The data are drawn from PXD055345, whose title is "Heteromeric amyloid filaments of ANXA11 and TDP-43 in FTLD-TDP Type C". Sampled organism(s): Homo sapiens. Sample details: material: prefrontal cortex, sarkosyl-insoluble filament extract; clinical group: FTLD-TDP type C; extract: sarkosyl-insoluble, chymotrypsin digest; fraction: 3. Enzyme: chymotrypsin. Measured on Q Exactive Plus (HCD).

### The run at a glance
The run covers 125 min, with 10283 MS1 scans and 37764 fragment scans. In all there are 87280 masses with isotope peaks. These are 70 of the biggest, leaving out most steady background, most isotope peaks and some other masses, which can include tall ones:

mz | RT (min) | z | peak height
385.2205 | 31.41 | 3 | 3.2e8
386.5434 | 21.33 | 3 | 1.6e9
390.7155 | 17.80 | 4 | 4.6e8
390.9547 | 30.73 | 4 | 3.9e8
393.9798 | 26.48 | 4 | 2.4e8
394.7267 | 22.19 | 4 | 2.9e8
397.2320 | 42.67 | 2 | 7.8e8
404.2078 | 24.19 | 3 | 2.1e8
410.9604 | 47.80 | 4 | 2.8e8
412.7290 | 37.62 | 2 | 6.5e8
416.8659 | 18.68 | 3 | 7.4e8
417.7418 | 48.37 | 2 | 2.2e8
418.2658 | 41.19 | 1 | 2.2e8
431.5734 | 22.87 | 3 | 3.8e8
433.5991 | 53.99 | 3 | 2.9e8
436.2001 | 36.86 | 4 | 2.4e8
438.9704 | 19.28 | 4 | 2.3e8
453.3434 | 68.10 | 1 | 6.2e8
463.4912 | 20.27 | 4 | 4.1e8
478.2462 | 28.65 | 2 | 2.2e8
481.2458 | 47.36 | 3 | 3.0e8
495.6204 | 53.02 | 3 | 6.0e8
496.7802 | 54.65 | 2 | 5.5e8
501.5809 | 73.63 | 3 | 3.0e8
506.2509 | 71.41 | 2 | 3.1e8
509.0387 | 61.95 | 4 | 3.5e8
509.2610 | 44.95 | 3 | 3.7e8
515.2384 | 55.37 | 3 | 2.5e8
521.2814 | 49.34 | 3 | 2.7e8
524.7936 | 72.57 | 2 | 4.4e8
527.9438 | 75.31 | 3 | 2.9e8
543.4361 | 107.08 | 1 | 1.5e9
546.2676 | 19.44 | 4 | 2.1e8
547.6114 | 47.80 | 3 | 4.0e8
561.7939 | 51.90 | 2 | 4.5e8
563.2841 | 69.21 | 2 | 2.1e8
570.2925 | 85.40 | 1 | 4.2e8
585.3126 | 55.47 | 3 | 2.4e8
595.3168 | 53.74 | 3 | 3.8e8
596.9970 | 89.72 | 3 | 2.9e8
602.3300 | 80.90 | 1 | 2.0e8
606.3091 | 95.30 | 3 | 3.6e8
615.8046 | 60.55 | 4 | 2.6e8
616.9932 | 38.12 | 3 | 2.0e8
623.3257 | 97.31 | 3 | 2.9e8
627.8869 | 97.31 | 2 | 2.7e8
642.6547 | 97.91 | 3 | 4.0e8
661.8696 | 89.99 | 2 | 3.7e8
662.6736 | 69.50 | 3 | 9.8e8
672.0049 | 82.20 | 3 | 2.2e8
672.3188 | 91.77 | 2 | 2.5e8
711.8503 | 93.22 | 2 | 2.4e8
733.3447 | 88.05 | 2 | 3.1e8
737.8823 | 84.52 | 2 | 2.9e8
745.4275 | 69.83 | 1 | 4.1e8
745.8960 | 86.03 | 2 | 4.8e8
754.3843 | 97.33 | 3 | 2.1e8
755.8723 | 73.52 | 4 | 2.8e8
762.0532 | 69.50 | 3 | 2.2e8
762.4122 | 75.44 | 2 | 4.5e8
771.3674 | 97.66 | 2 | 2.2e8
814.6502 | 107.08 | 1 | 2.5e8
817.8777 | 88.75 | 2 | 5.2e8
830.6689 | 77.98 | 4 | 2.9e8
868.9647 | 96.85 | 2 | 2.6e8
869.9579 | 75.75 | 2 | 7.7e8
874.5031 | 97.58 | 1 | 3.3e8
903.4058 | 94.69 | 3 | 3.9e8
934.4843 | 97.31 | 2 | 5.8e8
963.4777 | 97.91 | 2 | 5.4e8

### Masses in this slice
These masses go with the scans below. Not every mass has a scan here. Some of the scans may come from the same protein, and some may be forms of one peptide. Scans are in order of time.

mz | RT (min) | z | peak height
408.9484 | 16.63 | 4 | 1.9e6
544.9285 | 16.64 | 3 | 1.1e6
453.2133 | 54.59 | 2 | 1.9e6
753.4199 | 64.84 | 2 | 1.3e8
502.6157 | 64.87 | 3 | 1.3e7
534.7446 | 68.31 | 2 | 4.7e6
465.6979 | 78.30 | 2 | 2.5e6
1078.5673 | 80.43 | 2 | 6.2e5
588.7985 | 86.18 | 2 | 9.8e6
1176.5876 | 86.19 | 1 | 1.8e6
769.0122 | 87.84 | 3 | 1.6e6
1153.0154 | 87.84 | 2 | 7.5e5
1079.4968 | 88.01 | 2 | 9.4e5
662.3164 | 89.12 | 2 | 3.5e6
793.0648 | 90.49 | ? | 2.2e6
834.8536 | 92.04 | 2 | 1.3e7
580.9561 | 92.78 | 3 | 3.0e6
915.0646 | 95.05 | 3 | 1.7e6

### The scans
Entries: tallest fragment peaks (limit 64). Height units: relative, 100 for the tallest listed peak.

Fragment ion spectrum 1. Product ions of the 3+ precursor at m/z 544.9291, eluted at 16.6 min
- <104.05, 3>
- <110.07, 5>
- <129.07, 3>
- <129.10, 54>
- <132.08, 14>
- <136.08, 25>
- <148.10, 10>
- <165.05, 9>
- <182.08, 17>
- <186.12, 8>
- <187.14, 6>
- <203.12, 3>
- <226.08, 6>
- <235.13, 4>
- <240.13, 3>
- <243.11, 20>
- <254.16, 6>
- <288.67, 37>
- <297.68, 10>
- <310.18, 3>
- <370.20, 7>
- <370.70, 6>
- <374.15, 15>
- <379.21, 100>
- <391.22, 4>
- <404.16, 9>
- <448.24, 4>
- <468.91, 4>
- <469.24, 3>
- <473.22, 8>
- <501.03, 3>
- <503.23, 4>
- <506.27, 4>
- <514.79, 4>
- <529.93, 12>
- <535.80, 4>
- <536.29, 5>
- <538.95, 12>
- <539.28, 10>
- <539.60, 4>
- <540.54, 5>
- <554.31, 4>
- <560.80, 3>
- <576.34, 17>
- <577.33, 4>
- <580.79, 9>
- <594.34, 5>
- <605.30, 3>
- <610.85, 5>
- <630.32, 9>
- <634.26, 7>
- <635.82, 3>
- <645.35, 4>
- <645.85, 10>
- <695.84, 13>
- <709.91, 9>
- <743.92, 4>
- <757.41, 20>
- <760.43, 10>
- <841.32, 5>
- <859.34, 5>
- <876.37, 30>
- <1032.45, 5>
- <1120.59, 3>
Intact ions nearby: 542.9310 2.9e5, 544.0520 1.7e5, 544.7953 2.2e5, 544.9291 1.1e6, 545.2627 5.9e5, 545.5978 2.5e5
Fragment annotation:
182.08 y1
310.18 y2
757.41 y6
379.21 y6(2+)
580.79 y9(2+)
630.32 y10(2+)
695.84 y11(2+)
243.11 b2
374.15 b3
473.22 b4
876.37 b7
370.70 y6-17(2+)
226.08 b2-17
859.34 b7-17
186.12 int. GK
254.16 int. PR
391.22 int. PRH
404.16 int. KC(cam)D
448.24 int. PRHG
503.23 int. VKC(cam)D
576.34 int. PRHGK
104.05 imm. M
110.07 imm. H
136.08 imm. Y
Plausible peptides:
- NQMVKC(cam)DPRHGKY - very high, 99%

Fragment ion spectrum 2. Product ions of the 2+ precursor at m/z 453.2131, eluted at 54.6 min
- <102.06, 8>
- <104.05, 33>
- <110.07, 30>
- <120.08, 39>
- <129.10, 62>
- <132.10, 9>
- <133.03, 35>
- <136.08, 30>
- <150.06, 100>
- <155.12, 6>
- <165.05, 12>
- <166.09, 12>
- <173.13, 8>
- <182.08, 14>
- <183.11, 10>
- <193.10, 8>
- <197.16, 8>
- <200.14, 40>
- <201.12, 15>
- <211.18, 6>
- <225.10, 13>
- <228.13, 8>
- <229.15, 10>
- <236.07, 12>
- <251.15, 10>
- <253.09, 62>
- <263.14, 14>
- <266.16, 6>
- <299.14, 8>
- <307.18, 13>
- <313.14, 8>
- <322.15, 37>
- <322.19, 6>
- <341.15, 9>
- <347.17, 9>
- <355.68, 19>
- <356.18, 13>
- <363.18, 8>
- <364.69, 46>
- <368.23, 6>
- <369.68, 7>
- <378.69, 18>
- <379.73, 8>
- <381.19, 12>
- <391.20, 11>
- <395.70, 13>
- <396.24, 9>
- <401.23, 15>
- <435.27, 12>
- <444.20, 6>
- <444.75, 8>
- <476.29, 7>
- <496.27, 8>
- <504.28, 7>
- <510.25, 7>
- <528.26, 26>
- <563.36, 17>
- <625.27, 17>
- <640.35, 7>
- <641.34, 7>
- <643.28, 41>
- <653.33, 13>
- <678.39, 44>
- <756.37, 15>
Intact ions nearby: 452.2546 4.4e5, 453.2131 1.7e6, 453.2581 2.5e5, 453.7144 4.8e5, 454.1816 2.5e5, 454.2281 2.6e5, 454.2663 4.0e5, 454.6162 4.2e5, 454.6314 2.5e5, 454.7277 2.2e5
Fragment annotation:
150.06 y1
263.14 y2
653.33 y5
395.70 y6(2+)
253.09 b2
381.19 b3
528.26 b4
643.28 b5
322.15 b5(2+)
756.37 b6
378.69 b6(2+)
363.18 b3-18
510.25 b4-18
625.27 b5-18
313.14 b5-18(2+)
369.68 b6-18(2+)
225.10 a2
444.20 prec-18(2+)
266.16 int. HK
391.20 int. KFD
504.28 int. KFDL
104.05 imm. M
110.07 imm. H
120.08 imm. F
Plausible peptides:
- DHKFDLM - very high, 99%

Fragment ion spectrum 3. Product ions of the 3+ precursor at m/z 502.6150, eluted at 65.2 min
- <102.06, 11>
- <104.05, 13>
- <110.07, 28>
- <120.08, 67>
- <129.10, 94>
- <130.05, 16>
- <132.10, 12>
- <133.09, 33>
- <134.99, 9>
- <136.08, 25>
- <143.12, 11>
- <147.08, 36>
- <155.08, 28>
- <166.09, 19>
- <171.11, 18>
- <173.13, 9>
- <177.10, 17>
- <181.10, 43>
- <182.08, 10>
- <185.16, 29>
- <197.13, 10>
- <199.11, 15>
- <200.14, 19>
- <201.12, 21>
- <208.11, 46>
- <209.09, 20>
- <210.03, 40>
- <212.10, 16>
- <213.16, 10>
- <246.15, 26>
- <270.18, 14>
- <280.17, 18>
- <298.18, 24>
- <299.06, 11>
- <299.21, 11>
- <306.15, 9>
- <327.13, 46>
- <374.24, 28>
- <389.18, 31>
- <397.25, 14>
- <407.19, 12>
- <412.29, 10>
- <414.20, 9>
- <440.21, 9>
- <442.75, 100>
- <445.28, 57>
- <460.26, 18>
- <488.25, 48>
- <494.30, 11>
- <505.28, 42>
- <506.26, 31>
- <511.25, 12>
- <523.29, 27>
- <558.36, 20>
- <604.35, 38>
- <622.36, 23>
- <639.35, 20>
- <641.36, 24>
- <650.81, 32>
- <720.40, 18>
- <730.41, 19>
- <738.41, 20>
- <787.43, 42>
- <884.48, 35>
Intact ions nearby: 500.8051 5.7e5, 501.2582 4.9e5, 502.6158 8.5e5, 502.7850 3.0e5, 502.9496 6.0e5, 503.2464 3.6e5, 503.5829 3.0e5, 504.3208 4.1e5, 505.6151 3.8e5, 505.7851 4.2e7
Fragment annotation:
147.08 y1
246.15 y2
374.24 y3
445.28 y4
558.36 y5
730.41 y7
787.43 y8
884.48 y9
442.75 y9(2+)
523.29 b5
622.36 b6
130.05 y1-17
208.11 b2-18
209.09 b2-17
306.15 b3-17
407.19 b4-17
505.28 b5-18
506.26 b5-17
604.35 b6-18
212.10 int. PGG
280.17 int. PTV-18
298.18 int. PTV
299.21 int. AKV
327.13 int. PGGD
397.25 int. PTVV
412.29 int. LAKV
440.21 int. PGGDL
494.30 int. PPTVV
511.25 int. PGGDLA
Plausible peptides:
- QPPTVVPGGDLAKVQ - very high, 99%

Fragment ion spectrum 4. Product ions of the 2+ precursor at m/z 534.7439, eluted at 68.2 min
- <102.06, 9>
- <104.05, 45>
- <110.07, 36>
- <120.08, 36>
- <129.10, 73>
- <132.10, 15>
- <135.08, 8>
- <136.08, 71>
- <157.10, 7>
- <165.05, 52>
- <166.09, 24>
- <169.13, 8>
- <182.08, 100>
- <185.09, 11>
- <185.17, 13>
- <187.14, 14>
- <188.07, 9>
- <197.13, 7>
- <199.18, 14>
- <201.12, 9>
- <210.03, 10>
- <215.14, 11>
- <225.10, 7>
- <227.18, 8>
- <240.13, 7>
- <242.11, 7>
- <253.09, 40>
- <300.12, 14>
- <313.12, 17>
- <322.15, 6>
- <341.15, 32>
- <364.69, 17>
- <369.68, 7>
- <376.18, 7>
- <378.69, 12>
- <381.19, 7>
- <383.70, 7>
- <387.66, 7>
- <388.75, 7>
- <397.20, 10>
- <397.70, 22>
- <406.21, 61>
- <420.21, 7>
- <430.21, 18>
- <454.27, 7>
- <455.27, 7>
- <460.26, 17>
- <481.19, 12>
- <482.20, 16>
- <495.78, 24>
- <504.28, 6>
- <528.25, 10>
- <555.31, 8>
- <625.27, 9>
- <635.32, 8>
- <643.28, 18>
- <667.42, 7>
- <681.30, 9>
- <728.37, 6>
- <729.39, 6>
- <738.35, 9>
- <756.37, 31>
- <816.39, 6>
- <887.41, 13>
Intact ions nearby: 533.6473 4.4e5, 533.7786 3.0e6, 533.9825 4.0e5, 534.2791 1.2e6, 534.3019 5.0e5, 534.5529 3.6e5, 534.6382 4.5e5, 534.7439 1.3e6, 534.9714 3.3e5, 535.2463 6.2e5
Compared with scan 2, the neutral mass is about 163.06 Da heavier. Shared peaks include scan 2's b2, b3, b4, b5, b5(2+), b6 and b6(2+). Shifted by that mass: that scan's y1 to 313.12 (y2 here), y5 to 816.39 (y6 here).
Fragment annotation:
182.08 y1
313.12 y2
816.39 y6
253.09 b2
381.19 b3
528.25 b4
643.28 b5
322.15 b5(2+)
756.37 b6
378.69 b6(2+)
887.41 b7
625.27 b5-18
738.35 b6-18
369.68 b6-18(2+)
225.10 a2
728.37 a6
376.18 int. FDL
504.28 int. KFDL
104.05 imm. M
110.07 imm. H
120.08 imm. F
136.08 imm. Y
Plausible peptides:
- DHKFDLMY - very high, 99%

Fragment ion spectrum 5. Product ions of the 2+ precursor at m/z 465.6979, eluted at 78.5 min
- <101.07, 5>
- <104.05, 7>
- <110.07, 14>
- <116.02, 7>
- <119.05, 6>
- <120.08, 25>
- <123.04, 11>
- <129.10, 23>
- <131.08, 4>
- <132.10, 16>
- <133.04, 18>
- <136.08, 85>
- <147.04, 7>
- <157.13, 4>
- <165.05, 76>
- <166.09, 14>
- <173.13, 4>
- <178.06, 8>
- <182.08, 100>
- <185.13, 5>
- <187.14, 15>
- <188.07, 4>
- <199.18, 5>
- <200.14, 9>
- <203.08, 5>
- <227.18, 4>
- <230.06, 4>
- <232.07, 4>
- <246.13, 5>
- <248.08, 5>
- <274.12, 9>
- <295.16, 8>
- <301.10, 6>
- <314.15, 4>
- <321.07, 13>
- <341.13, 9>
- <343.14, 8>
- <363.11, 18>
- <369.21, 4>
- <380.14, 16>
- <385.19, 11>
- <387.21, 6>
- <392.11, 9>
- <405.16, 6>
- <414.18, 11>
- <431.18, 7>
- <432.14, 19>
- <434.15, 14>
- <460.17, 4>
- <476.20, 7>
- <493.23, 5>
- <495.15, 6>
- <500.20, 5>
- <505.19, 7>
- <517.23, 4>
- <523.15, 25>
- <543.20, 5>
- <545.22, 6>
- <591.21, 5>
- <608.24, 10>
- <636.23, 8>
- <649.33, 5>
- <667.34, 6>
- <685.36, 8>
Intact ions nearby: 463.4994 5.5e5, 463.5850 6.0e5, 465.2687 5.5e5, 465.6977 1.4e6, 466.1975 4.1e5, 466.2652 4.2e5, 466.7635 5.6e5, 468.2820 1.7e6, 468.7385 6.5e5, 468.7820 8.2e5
Fragment annotation:
182.08 y1
295.16 y2
203.08 b2
363.11 b3
523.15 b4
636.23 b5
495.15 a4
608.24 a5
387.21 int. C(cam)LL
392.11 int. AC(cam)C(cam)
434.15 int. C(cam)C(cam)L
505.19 int. AC(cam)C(cam)L
104.05 imm. M
133.04 imm. C(cam)
136.08 imm. Y
Plausible peptides:
- MAC(cam)C(cam)LLY - moderate, 80%

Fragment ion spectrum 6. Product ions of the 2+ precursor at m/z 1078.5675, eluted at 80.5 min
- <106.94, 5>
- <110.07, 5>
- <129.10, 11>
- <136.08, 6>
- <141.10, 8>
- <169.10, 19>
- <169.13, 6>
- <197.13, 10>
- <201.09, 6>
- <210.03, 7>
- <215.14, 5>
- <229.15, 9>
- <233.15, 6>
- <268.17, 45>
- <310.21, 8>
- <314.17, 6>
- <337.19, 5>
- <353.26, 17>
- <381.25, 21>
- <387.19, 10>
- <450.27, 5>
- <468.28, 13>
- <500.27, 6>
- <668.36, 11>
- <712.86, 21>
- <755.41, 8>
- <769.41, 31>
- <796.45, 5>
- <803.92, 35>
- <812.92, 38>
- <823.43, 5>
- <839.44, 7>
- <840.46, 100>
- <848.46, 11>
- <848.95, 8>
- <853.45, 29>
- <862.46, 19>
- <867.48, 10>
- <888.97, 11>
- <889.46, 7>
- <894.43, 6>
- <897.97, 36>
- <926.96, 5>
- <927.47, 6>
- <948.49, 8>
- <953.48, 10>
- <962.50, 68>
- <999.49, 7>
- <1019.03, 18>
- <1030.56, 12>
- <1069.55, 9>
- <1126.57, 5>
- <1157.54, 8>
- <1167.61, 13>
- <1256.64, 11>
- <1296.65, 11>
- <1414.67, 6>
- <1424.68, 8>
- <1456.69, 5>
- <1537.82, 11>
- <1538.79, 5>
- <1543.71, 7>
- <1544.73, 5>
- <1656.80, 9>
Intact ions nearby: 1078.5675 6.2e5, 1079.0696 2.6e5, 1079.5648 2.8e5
Fragment annotation:
233.15 y2
1126.57 y10
169.10 b2
268.17 b3
381.25 b4
468.28 b5
668.36 b7
796.45 b8
867.48 b9
1030.56 b10
1167.61 b11
1296.65 b12
712.86 b13(2+)
1537.82 b14
769.41 b14(2+)
812.92 b15(2+)
862.46 b16(2+)
897.97 b17(2+)
962.50 b18(2+)
1019.03 b19(2+)
215.14 y2-18
450.27 b5-18
803.92 b15-18(2+)
853.45 b16-18(2+)
888.97 b17-18(2+)
889.46 b17-17(2+)
953.48 b18-18(2+)
141.10 a2
353.26 a4
1069.55 prec-18(2+)
169.13 int. PV-28
197.13 int. PV
201.09 int. AE
310.21 int. PVI
314.17 int. AEI
387.19 int. SVAE
110.07 imm. H
136.08 imm. Y
Plausible peptides:
- APVISAEKAYHEQLSVAEIT - very high, 99%

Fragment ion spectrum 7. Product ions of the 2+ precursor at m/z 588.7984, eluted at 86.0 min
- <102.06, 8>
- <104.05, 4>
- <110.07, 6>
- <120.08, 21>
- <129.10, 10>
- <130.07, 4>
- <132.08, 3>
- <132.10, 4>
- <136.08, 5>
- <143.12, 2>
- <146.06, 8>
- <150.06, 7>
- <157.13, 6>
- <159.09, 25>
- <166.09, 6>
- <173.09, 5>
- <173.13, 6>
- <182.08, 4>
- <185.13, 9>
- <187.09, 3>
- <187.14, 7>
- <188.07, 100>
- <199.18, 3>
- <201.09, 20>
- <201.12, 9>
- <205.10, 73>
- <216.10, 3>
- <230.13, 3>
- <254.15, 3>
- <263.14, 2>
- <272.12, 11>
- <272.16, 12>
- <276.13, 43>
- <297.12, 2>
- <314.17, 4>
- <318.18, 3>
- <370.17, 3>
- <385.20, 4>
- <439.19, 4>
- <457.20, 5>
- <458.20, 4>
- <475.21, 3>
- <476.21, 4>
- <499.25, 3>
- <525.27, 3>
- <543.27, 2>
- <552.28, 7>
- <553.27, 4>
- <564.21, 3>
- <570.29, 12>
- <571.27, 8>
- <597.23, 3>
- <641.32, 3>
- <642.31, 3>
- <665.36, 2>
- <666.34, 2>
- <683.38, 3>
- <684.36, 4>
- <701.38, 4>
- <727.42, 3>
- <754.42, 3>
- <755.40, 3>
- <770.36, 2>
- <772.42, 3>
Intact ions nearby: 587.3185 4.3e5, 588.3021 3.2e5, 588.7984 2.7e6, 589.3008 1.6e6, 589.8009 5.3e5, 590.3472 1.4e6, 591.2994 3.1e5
Fragment annotation:
205.10 y1
276.13 y2
476.21 y4
201.12 b2
701.38 b7
772.42 b8
187.09 y1-18
499.25 b5-18
570.29 b6-18
571.27 b6-17
683.38 b7-18
684.36 b7-17
754.42 b8-18
173.13 a2
272.12 int. AEA
314.17 int. IAE
102.06 imm. E
159.09 imm. W
Plausible peptides:
- LSNTTAIAEAW - very high, 99%

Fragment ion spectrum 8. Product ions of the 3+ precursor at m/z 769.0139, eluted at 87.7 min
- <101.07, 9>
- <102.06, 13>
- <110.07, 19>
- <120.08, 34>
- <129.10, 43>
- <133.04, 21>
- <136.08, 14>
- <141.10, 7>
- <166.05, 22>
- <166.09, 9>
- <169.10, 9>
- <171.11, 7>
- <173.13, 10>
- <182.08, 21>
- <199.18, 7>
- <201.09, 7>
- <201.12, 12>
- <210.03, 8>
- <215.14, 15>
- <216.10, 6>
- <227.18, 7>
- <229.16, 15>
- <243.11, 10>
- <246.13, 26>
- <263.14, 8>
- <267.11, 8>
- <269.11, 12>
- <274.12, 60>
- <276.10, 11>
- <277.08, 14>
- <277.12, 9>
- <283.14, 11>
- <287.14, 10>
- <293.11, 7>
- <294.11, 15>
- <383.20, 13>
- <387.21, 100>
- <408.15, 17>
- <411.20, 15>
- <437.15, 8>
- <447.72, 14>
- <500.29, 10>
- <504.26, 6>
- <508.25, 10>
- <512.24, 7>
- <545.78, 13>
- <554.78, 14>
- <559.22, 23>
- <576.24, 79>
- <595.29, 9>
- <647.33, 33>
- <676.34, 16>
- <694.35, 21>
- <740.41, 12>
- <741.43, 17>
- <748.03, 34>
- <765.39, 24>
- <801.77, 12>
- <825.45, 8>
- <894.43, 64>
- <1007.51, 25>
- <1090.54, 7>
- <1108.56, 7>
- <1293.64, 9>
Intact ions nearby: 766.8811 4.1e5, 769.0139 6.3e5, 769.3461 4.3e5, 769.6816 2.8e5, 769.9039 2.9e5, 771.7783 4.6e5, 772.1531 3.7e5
Fragment annotation:
166.05 y1
294.11 y2
408.15 y3
576.24 y5
267.11 b2
508.25 b4
595.29 b5
694.35 b6
765.39 b7
383.20 b7(2+)
894.43 b8
447.72 b8(2+)
1007.51 b9
504.26 b9(2+)
1108.56 b10
554.78 b10(2+)
1293.64 b12
647.33 b12(2+)
276.10 y2-18
277.08 y2-17
512.24 y5-64
559.22 y5-17
676.34 b6-18
1090.54 b10-18
545.78 b10-18(2+)
141.10 int. PA-28
169.10 int. PA
171.11 int. VA
173.13 int. LS-28
201.09 int. AE
201.12 int. LS
215.14 int. IT
216.10 int. TN
243.11 int. NQ
277.12 int. FE
283.14 int. PAN
287.14 int. TNA
411.20 int. PANQ
437.15 int. C(cam)FE
101.07 imm. Q
102.06 imm. E
110.07 imm. H
120.08 imm. F
133.04 imm. C(cam)
Plausible peptides:
- HEQLSVAEITNAC(cam)FEPANQM(ox) - very high, 99%

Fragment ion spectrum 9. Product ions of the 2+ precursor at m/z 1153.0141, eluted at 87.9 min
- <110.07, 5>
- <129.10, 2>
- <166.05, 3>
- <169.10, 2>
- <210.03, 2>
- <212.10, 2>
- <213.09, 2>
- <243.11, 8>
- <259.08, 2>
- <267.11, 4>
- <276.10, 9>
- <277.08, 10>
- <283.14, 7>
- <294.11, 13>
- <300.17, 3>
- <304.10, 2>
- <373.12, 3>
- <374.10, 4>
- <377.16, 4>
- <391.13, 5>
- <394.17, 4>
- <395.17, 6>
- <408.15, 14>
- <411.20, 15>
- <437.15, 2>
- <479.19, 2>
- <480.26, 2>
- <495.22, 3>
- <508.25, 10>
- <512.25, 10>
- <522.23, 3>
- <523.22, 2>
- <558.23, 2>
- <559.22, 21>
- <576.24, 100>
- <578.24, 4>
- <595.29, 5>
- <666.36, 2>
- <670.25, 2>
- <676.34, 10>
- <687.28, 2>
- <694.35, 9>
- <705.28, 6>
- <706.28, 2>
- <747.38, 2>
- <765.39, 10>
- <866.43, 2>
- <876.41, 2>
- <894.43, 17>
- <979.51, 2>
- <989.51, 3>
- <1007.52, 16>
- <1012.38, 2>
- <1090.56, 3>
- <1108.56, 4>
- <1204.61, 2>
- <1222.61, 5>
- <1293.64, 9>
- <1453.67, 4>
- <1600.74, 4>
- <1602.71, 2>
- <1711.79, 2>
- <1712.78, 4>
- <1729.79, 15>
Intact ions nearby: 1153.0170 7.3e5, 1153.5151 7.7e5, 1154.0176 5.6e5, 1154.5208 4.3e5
Same neutral mass as scan 8, in a different charge state and at about the same time. The peaks in common include scan 8's b8, b9, b10, b12, y1, y2, y3 and y5.
Fragment annotation:
166.05 y1
294.11 y2
408.15 y3
479.19 y4
576.24 y5
705.28 y6
1012.38 y8
267.11 b2
395.17 b3
508.25 b4
595.29 b5
694.35 b6
765.39 b7
894.43 b8
1007.52 b9
1108.56 b10
1222.61 b11
1293.64 b12
1453.67 b13
1600.74 b14
1729.79 b15
276.10 y2-18
277.08 y2-17
391.13 y3-17
512.25 y5-64
559.22 y5-17
687.28 y6-18
377.16 b3-18
676.34 b6-18
747.38 b7-18
876.41 b8-18
989.51 b9-18
1090.56 b10-18
1204.61 b11-18
1711.79 b15-18
480.26 a4
666.36 a6
866.43 a8
169.10 int. PA
243.11 int. NQ
283.14 int. PAN
411.20 int. PANQ
437.15 int. C(cam)FE
110.07 imm. H
Plausible peptides:
- HEQLSVAEITNAC(cam)FEPANQM(ox) - very high, 99%

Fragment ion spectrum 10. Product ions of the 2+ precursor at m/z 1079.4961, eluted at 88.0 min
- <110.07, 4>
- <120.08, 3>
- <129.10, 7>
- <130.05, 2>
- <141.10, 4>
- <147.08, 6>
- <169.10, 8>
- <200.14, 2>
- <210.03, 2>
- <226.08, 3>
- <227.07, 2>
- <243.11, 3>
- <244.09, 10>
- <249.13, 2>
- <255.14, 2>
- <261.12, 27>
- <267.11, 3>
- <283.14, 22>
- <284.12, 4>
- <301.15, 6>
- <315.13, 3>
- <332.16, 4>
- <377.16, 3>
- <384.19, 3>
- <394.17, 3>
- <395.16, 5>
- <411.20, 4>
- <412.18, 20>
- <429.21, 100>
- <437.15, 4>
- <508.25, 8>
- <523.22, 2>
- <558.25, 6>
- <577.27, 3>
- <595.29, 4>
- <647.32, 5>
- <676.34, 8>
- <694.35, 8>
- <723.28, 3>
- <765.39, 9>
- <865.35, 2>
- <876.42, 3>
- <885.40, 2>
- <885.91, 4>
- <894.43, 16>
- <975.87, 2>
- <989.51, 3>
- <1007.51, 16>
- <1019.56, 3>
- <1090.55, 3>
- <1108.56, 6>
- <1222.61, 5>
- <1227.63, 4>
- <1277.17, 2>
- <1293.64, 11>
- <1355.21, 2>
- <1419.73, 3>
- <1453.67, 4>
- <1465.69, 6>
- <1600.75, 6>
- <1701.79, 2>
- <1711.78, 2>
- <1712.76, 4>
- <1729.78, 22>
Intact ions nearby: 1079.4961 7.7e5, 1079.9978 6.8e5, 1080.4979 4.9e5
Compared with scan 9, this peptide measures about 147.04 Da lighter. The peaks in common include scan 9's b8, b9, b10, b11, b12, b13, b14 and b15. Moved by the same mass: that scan's y2 to 147.08 (y1 here), y3 to 261.12 (y2 here), y4 to 332.16 (y3 here), y5 to 429.21 (y4 here), y6 to 558.25 (y5 here).
Fragment annotation:
147.08 y1
261.12 y2
332.16 y3
429.21 y4
558.25 y5
865.35 y7
267.11 b2
508.25 b4
595.29 b5
694.35 b6
765.39 b7
894.43 b8
1007.51 b9
1108.56 b10
1222.61 b11
1293.64 b12
647.32 b12(2+)
1453.67 b13
1600.75 b14
1729.78 b15
130.05 y1-17
243.11 y2-18
244.09 y2-17
315.13 y3-17
411.20 y4-18
412.18 y4-17
377.16 b3-18
577.27 b5-18
676.34 b6-18
876.42 b8-18
989.51 b9-18
1090.55 b10-18
1711.78 b15-18
1712.76 b15-17
1701.79 a15
141.10 int. PA-28
169.10 int. PA
283.14 int. PAN
437.15 int. C(cam)FE
110.07 imm. H
120.08 imm. F
Plausible peptides:
- HEQLSVAEITNAC(cam)FEPANQ - very high, 99%

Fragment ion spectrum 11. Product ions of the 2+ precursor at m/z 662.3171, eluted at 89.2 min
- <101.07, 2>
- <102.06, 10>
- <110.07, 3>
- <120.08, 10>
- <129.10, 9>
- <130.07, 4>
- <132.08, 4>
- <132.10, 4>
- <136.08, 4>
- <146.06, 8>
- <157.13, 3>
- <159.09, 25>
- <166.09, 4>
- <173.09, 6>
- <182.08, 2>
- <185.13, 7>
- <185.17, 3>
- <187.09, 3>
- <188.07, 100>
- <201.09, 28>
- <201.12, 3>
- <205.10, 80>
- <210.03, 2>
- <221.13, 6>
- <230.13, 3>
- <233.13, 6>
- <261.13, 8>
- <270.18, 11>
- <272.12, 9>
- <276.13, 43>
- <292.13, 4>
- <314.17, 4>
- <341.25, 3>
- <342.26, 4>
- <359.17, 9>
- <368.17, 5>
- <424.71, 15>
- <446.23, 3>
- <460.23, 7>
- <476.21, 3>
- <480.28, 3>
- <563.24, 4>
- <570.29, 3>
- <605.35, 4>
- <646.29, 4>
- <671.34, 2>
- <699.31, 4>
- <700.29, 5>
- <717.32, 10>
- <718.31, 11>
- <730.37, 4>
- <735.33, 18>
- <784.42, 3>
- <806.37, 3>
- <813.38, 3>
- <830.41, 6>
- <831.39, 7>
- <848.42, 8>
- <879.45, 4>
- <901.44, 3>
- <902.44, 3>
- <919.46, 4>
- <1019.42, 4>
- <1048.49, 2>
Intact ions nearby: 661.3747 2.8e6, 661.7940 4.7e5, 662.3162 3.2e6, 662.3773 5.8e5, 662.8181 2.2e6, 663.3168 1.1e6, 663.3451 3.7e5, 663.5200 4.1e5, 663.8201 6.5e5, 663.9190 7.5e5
Relative to scan 7, the neutral mass is about 147.04 Da heavier. Shared peaks include that scan's y1, y2 and y4. Moved by the same mass: that scan's b7 to 848.42 (b8 here), b8 to 919.46 (b9 here).
Fragment annotation:
205.10 y1
276.13 y2
476.21 y4
261.13 b2
563.24 b5
735.33 b7
848.42 b8
919.46 b9
1048.49 b10
187.09 y1-18
646.29 b6-18
671.34 b7-64
717.32 b7-18
718.31 b7-17
784.42 b8-64
830.41 b8-18
831.39 b8-17
901.44 b9-18
902.44 b9-17
233.13 a2
157.13 int. AI-28
173.09 int. TA
185.13 int. AI
201.09 int. AE
201.12 int. LS
272.12 int. AEA
314.17 int. IAE
102.06 imm. E
159.09 imm. W
Plausible peptides:
- M(ox)LSNTTAIAEAW - very high, 99%

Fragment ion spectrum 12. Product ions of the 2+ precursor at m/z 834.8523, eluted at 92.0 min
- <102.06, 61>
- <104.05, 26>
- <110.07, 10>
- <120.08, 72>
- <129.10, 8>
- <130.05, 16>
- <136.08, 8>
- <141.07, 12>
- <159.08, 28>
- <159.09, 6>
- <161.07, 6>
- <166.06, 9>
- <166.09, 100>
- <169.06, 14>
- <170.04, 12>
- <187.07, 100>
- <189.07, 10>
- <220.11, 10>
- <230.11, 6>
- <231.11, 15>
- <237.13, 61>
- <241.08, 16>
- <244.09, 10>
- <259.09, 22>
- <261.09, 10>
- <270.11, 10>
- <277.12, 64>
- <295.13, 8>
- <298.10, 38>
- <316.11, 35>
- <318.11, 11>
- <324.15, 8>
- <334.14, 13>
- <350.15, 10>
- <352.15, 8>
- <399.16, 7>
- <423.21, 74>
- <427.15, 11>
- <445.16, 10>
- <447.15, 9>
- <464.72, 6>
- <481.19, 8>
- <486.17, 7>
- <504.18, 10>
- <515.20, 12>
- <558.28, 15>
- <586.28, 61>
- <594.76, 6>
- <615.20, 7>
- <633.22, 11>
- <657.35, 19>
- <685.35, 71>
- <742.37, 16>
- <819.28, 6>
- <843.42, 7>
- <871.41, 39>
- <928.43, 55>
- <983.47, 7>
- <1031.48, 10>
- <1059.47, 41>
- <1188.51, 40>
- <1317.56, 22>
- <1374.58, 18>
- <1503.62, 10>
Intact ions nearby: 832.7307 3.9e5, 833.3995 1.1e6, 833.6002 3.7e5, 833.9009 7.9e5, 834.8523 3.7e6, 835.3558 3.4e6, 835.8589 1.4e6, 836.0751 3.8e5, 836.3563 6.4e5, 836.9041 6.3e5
Fragment annotation:
166.09 y1
295.13 y2
352.15 y3
481.19 y4
237.13 b2
423.21 b3
586.28 b4
685.35 b5
742.37 b6
871.41 b7
928.43 b8
464.72 b8(2+)
1059.47 b9
1188.51 b10
594.76 b10(2+)
1317.56 b11
1374.58 b12
1503.62 b13
277.12 y2-18
334.14 y3-18
558.28 a4
657.35 a5
843.42 a7
1031.48 a9
159.08 int. GE-28
161.07 int. GM-28
169.06 int. GE-18
187.07 int. GE
189.07 int. GM
241.08 int. EE-18
244.09 int. GEG
259.09 int. EE
261.09 int. ME
298.10 int. EEG-18
316.11 int. EEG
318.11 int. EGM
324.15 int. HW
350.15 int. WY
445.16 int. EEGE
447.15 int. EGME
102.06 imm. E
104.05 imm. M
110.07 imm. H
120.08 imm. F
136.08 imm. Y
159.09 imm. W
Plausible peptides:
- VHWYVGEGMEEGEF - very high, 99%

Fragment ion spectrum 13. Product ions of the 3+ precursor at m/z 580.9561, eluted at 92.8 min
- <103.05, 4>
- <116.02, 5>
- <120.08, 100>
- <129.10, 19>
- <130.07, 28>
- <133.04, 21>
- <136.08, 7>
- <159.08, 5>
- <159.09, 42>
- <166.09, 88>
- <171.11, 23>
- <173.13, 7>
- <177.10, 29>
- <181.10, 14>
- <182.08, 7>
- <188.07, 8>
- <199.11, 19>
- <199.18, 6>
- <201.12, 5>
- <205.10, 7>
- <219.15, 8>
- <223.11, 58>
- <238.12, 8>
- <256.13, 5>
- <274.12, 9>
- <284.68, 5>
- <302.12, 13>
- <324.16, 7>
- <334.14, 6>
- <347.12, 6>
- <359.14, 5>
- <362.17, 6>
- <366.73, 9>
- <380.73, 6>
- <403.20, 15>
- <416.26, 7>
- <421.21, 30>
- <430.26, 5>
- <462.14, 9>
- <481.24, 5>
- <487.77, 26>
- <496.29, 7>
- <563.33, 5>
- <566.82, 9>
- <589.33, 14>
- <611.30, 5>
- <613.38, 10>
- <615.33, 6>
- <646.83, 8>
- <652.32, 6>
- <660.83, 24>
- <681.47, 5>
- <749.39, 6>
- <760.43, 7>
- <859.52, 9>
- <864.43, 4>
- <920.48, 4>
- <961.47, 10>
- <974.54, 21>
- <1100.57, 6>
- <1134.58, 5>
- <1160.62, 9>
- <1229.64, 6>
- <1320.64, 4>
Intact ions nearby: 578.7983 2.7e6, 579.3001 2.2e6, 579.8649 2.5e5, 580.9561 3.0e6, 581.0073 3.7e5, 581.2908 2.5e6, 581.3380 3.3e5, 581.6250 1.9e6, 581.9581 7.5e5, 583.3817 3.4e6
Fragment annotation:
166.09 y1
223.11 y2
324.16 y3
421.21 y4
613.38 b5
380.73 b6(2+)
859.52 b7
430.26 b7(2+)
974.54 b8
487.77 b8(2+)
1160.62 b9
1320.64 b10
660.83 b10(2+)
205.10 y2-18
403.20 y4-18
652.32 b10-17(2+)
159.08 int. TG
171.11 int. PT-28
173.13 int. SI-28
181.10 int. PT-18
199.11 int. PT
201.12 int. SI
238.12 int. PTG-18
256.13 int. PTG
274.12 int. DW-28
302.12 int. DW
347.12 int. WC(cam)
359.14 int. C(cam)PT
362.17 int. FVD
462.14 int. DWC(cam)
120.08 imm. F
133.04 imm. C(cam)
159.09 imm. W
Plausible peptides:
- KRSIQFVDWC(cam)PTGF - very high, 99%

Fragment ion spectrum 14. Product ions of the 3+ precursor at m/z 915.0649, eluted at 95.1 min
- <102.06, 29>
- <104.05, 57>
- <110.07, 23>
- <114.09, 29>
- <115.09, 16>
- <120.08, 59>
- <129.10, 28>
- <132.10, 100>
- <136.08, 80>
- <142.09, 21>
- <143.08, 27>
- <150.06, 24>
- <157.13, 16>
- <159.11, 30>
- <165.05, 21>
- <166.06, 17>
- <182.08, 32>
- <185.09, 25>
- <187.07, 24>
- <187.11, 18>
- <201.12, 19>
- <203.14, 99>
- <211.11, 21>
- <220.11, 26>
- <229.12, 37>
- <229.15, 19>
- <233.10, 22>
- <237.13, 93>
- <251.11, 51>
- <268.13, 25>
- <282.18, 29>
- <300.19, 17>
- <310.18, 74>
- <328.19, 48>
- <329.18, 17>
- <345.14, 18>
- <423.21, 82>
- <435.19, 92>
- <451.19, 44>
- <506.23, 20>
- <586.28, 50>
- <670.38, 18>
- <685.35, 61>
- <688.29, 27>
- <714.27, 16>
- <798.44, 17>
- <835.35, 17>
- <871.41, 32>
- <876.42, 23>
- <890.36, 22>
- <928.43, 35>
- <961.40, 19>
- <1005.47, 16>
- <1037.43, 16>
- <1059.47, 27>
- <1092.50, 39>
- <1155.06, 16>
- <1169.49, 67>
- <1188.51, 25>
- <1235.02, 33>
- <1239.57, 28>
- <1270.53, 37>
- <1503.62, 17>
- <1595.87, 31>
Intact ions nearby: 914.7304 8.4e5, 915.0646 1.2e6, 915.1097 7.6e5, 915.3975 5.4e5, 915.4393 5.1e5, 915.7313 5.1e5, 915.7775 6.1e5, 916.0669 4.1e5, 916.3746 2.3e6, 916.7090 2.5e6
Fragment annotation:
132.10 y1
203.14 y2
876.42 y8
1005.47 y9
1092.50 y10
1239.57 y11
237.13 b2
423.21 b3
586.28 b4
685.35 b5
871.41 b7
928.43 b8
1059.47 b9
1188.51 b10
1503.62 b13
1169.49 b20(2+)
1235.02 b21(2+)
1270.53 b22(2+)
114.09 y1-18
115.09 int. AA-28
143.08 int. AA
187.07 int. GE
435.19 int. FSEA
102.06 imm. E
104.05 imm. M
110.07 imm. H
120.08 imm. F
136.08 imm. Y
Plausible peptides:
- VHWYVGEGMEEGEFSEAREDMAAL as its M+1 isotope - very high, 99%

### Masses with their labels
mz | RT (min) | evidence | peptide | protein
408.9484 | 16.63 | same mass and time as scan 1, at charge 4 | NQMVKC(cam)DPRHGKY | TUBA1B (or a close relative)
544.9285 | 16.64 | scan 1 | NQMVKC(cam)DPRHGKY | TUBA1B (or a close relative)
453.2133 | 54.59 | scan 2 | DHKFDLM | TUBA1B (or a close relative)
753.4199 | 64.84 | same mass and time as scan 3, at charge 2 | QPPTVVPGGDLAKVQ | TUBA1B (or a close relative)
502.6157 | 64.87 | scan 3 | QPPTVVPGGDLAKVQ | TUBA1B (or a close relative)
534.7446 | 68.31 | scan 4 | DHKFDLMY | TUBA1B (or a close relative)
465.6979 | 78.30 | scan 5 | MAC(cam)C(cam)LLY (uncertain) | TUBA1B (or a close relative), if the peptide is right
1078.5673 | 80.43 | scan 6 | APVISAEKAYHEQLSVAEIT | TUBA1B (or a close relative)
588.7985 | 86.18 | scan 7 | LSNTTAIAEAW | TUBA1B (or a close relative)
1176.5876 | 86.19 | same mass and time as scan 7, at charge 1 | LSNTTAIAEAW | TUBA1B (or a close relative)
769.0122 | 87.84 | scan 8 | HEQLSVAEITNAC(cam)FEPANQM(ox) | TUBA1B (or a close relative)
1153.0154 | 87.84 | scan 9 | HEQLSVAEITNAC(cam)FEPANQM(ox) | TUBA1B (or a close relative)
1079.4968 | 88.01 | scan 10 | HEQLSVAEITNAC(cam)FEPANQ | TUBA1B (or a close relative)
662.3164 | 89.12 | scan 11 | M(ox)LSNTTAIAEAW | TUBA1B (or a close relative)
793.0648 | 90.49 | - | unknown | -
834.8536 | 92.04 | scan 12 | VHWYVGEGMEEGEF | TUBA1B (or a close relative)
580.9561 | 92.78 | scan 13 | KRSIQFVDWC(cam)PTGF | TUBA1B (or a close relative)
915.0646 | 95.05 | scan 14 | VHWYVGEGMEEGEFSEAREDMAAL as its M+1 isotope | TUBA1B (or a close relative)

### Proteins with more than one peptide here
- Scans 1, 2, 3, 4, 6, 7, 8, 9, 10, 11, 12, 13 and 14: 12 peptides of Tubulin alpha-1B chain (TUBA1B, P68363). These scans cover residues 273-312, 338-351, 358-372, 377-388, 392-399 and 405-428 of its 451 residues. Each could also come from a close relative. Scan 5 may belong here too.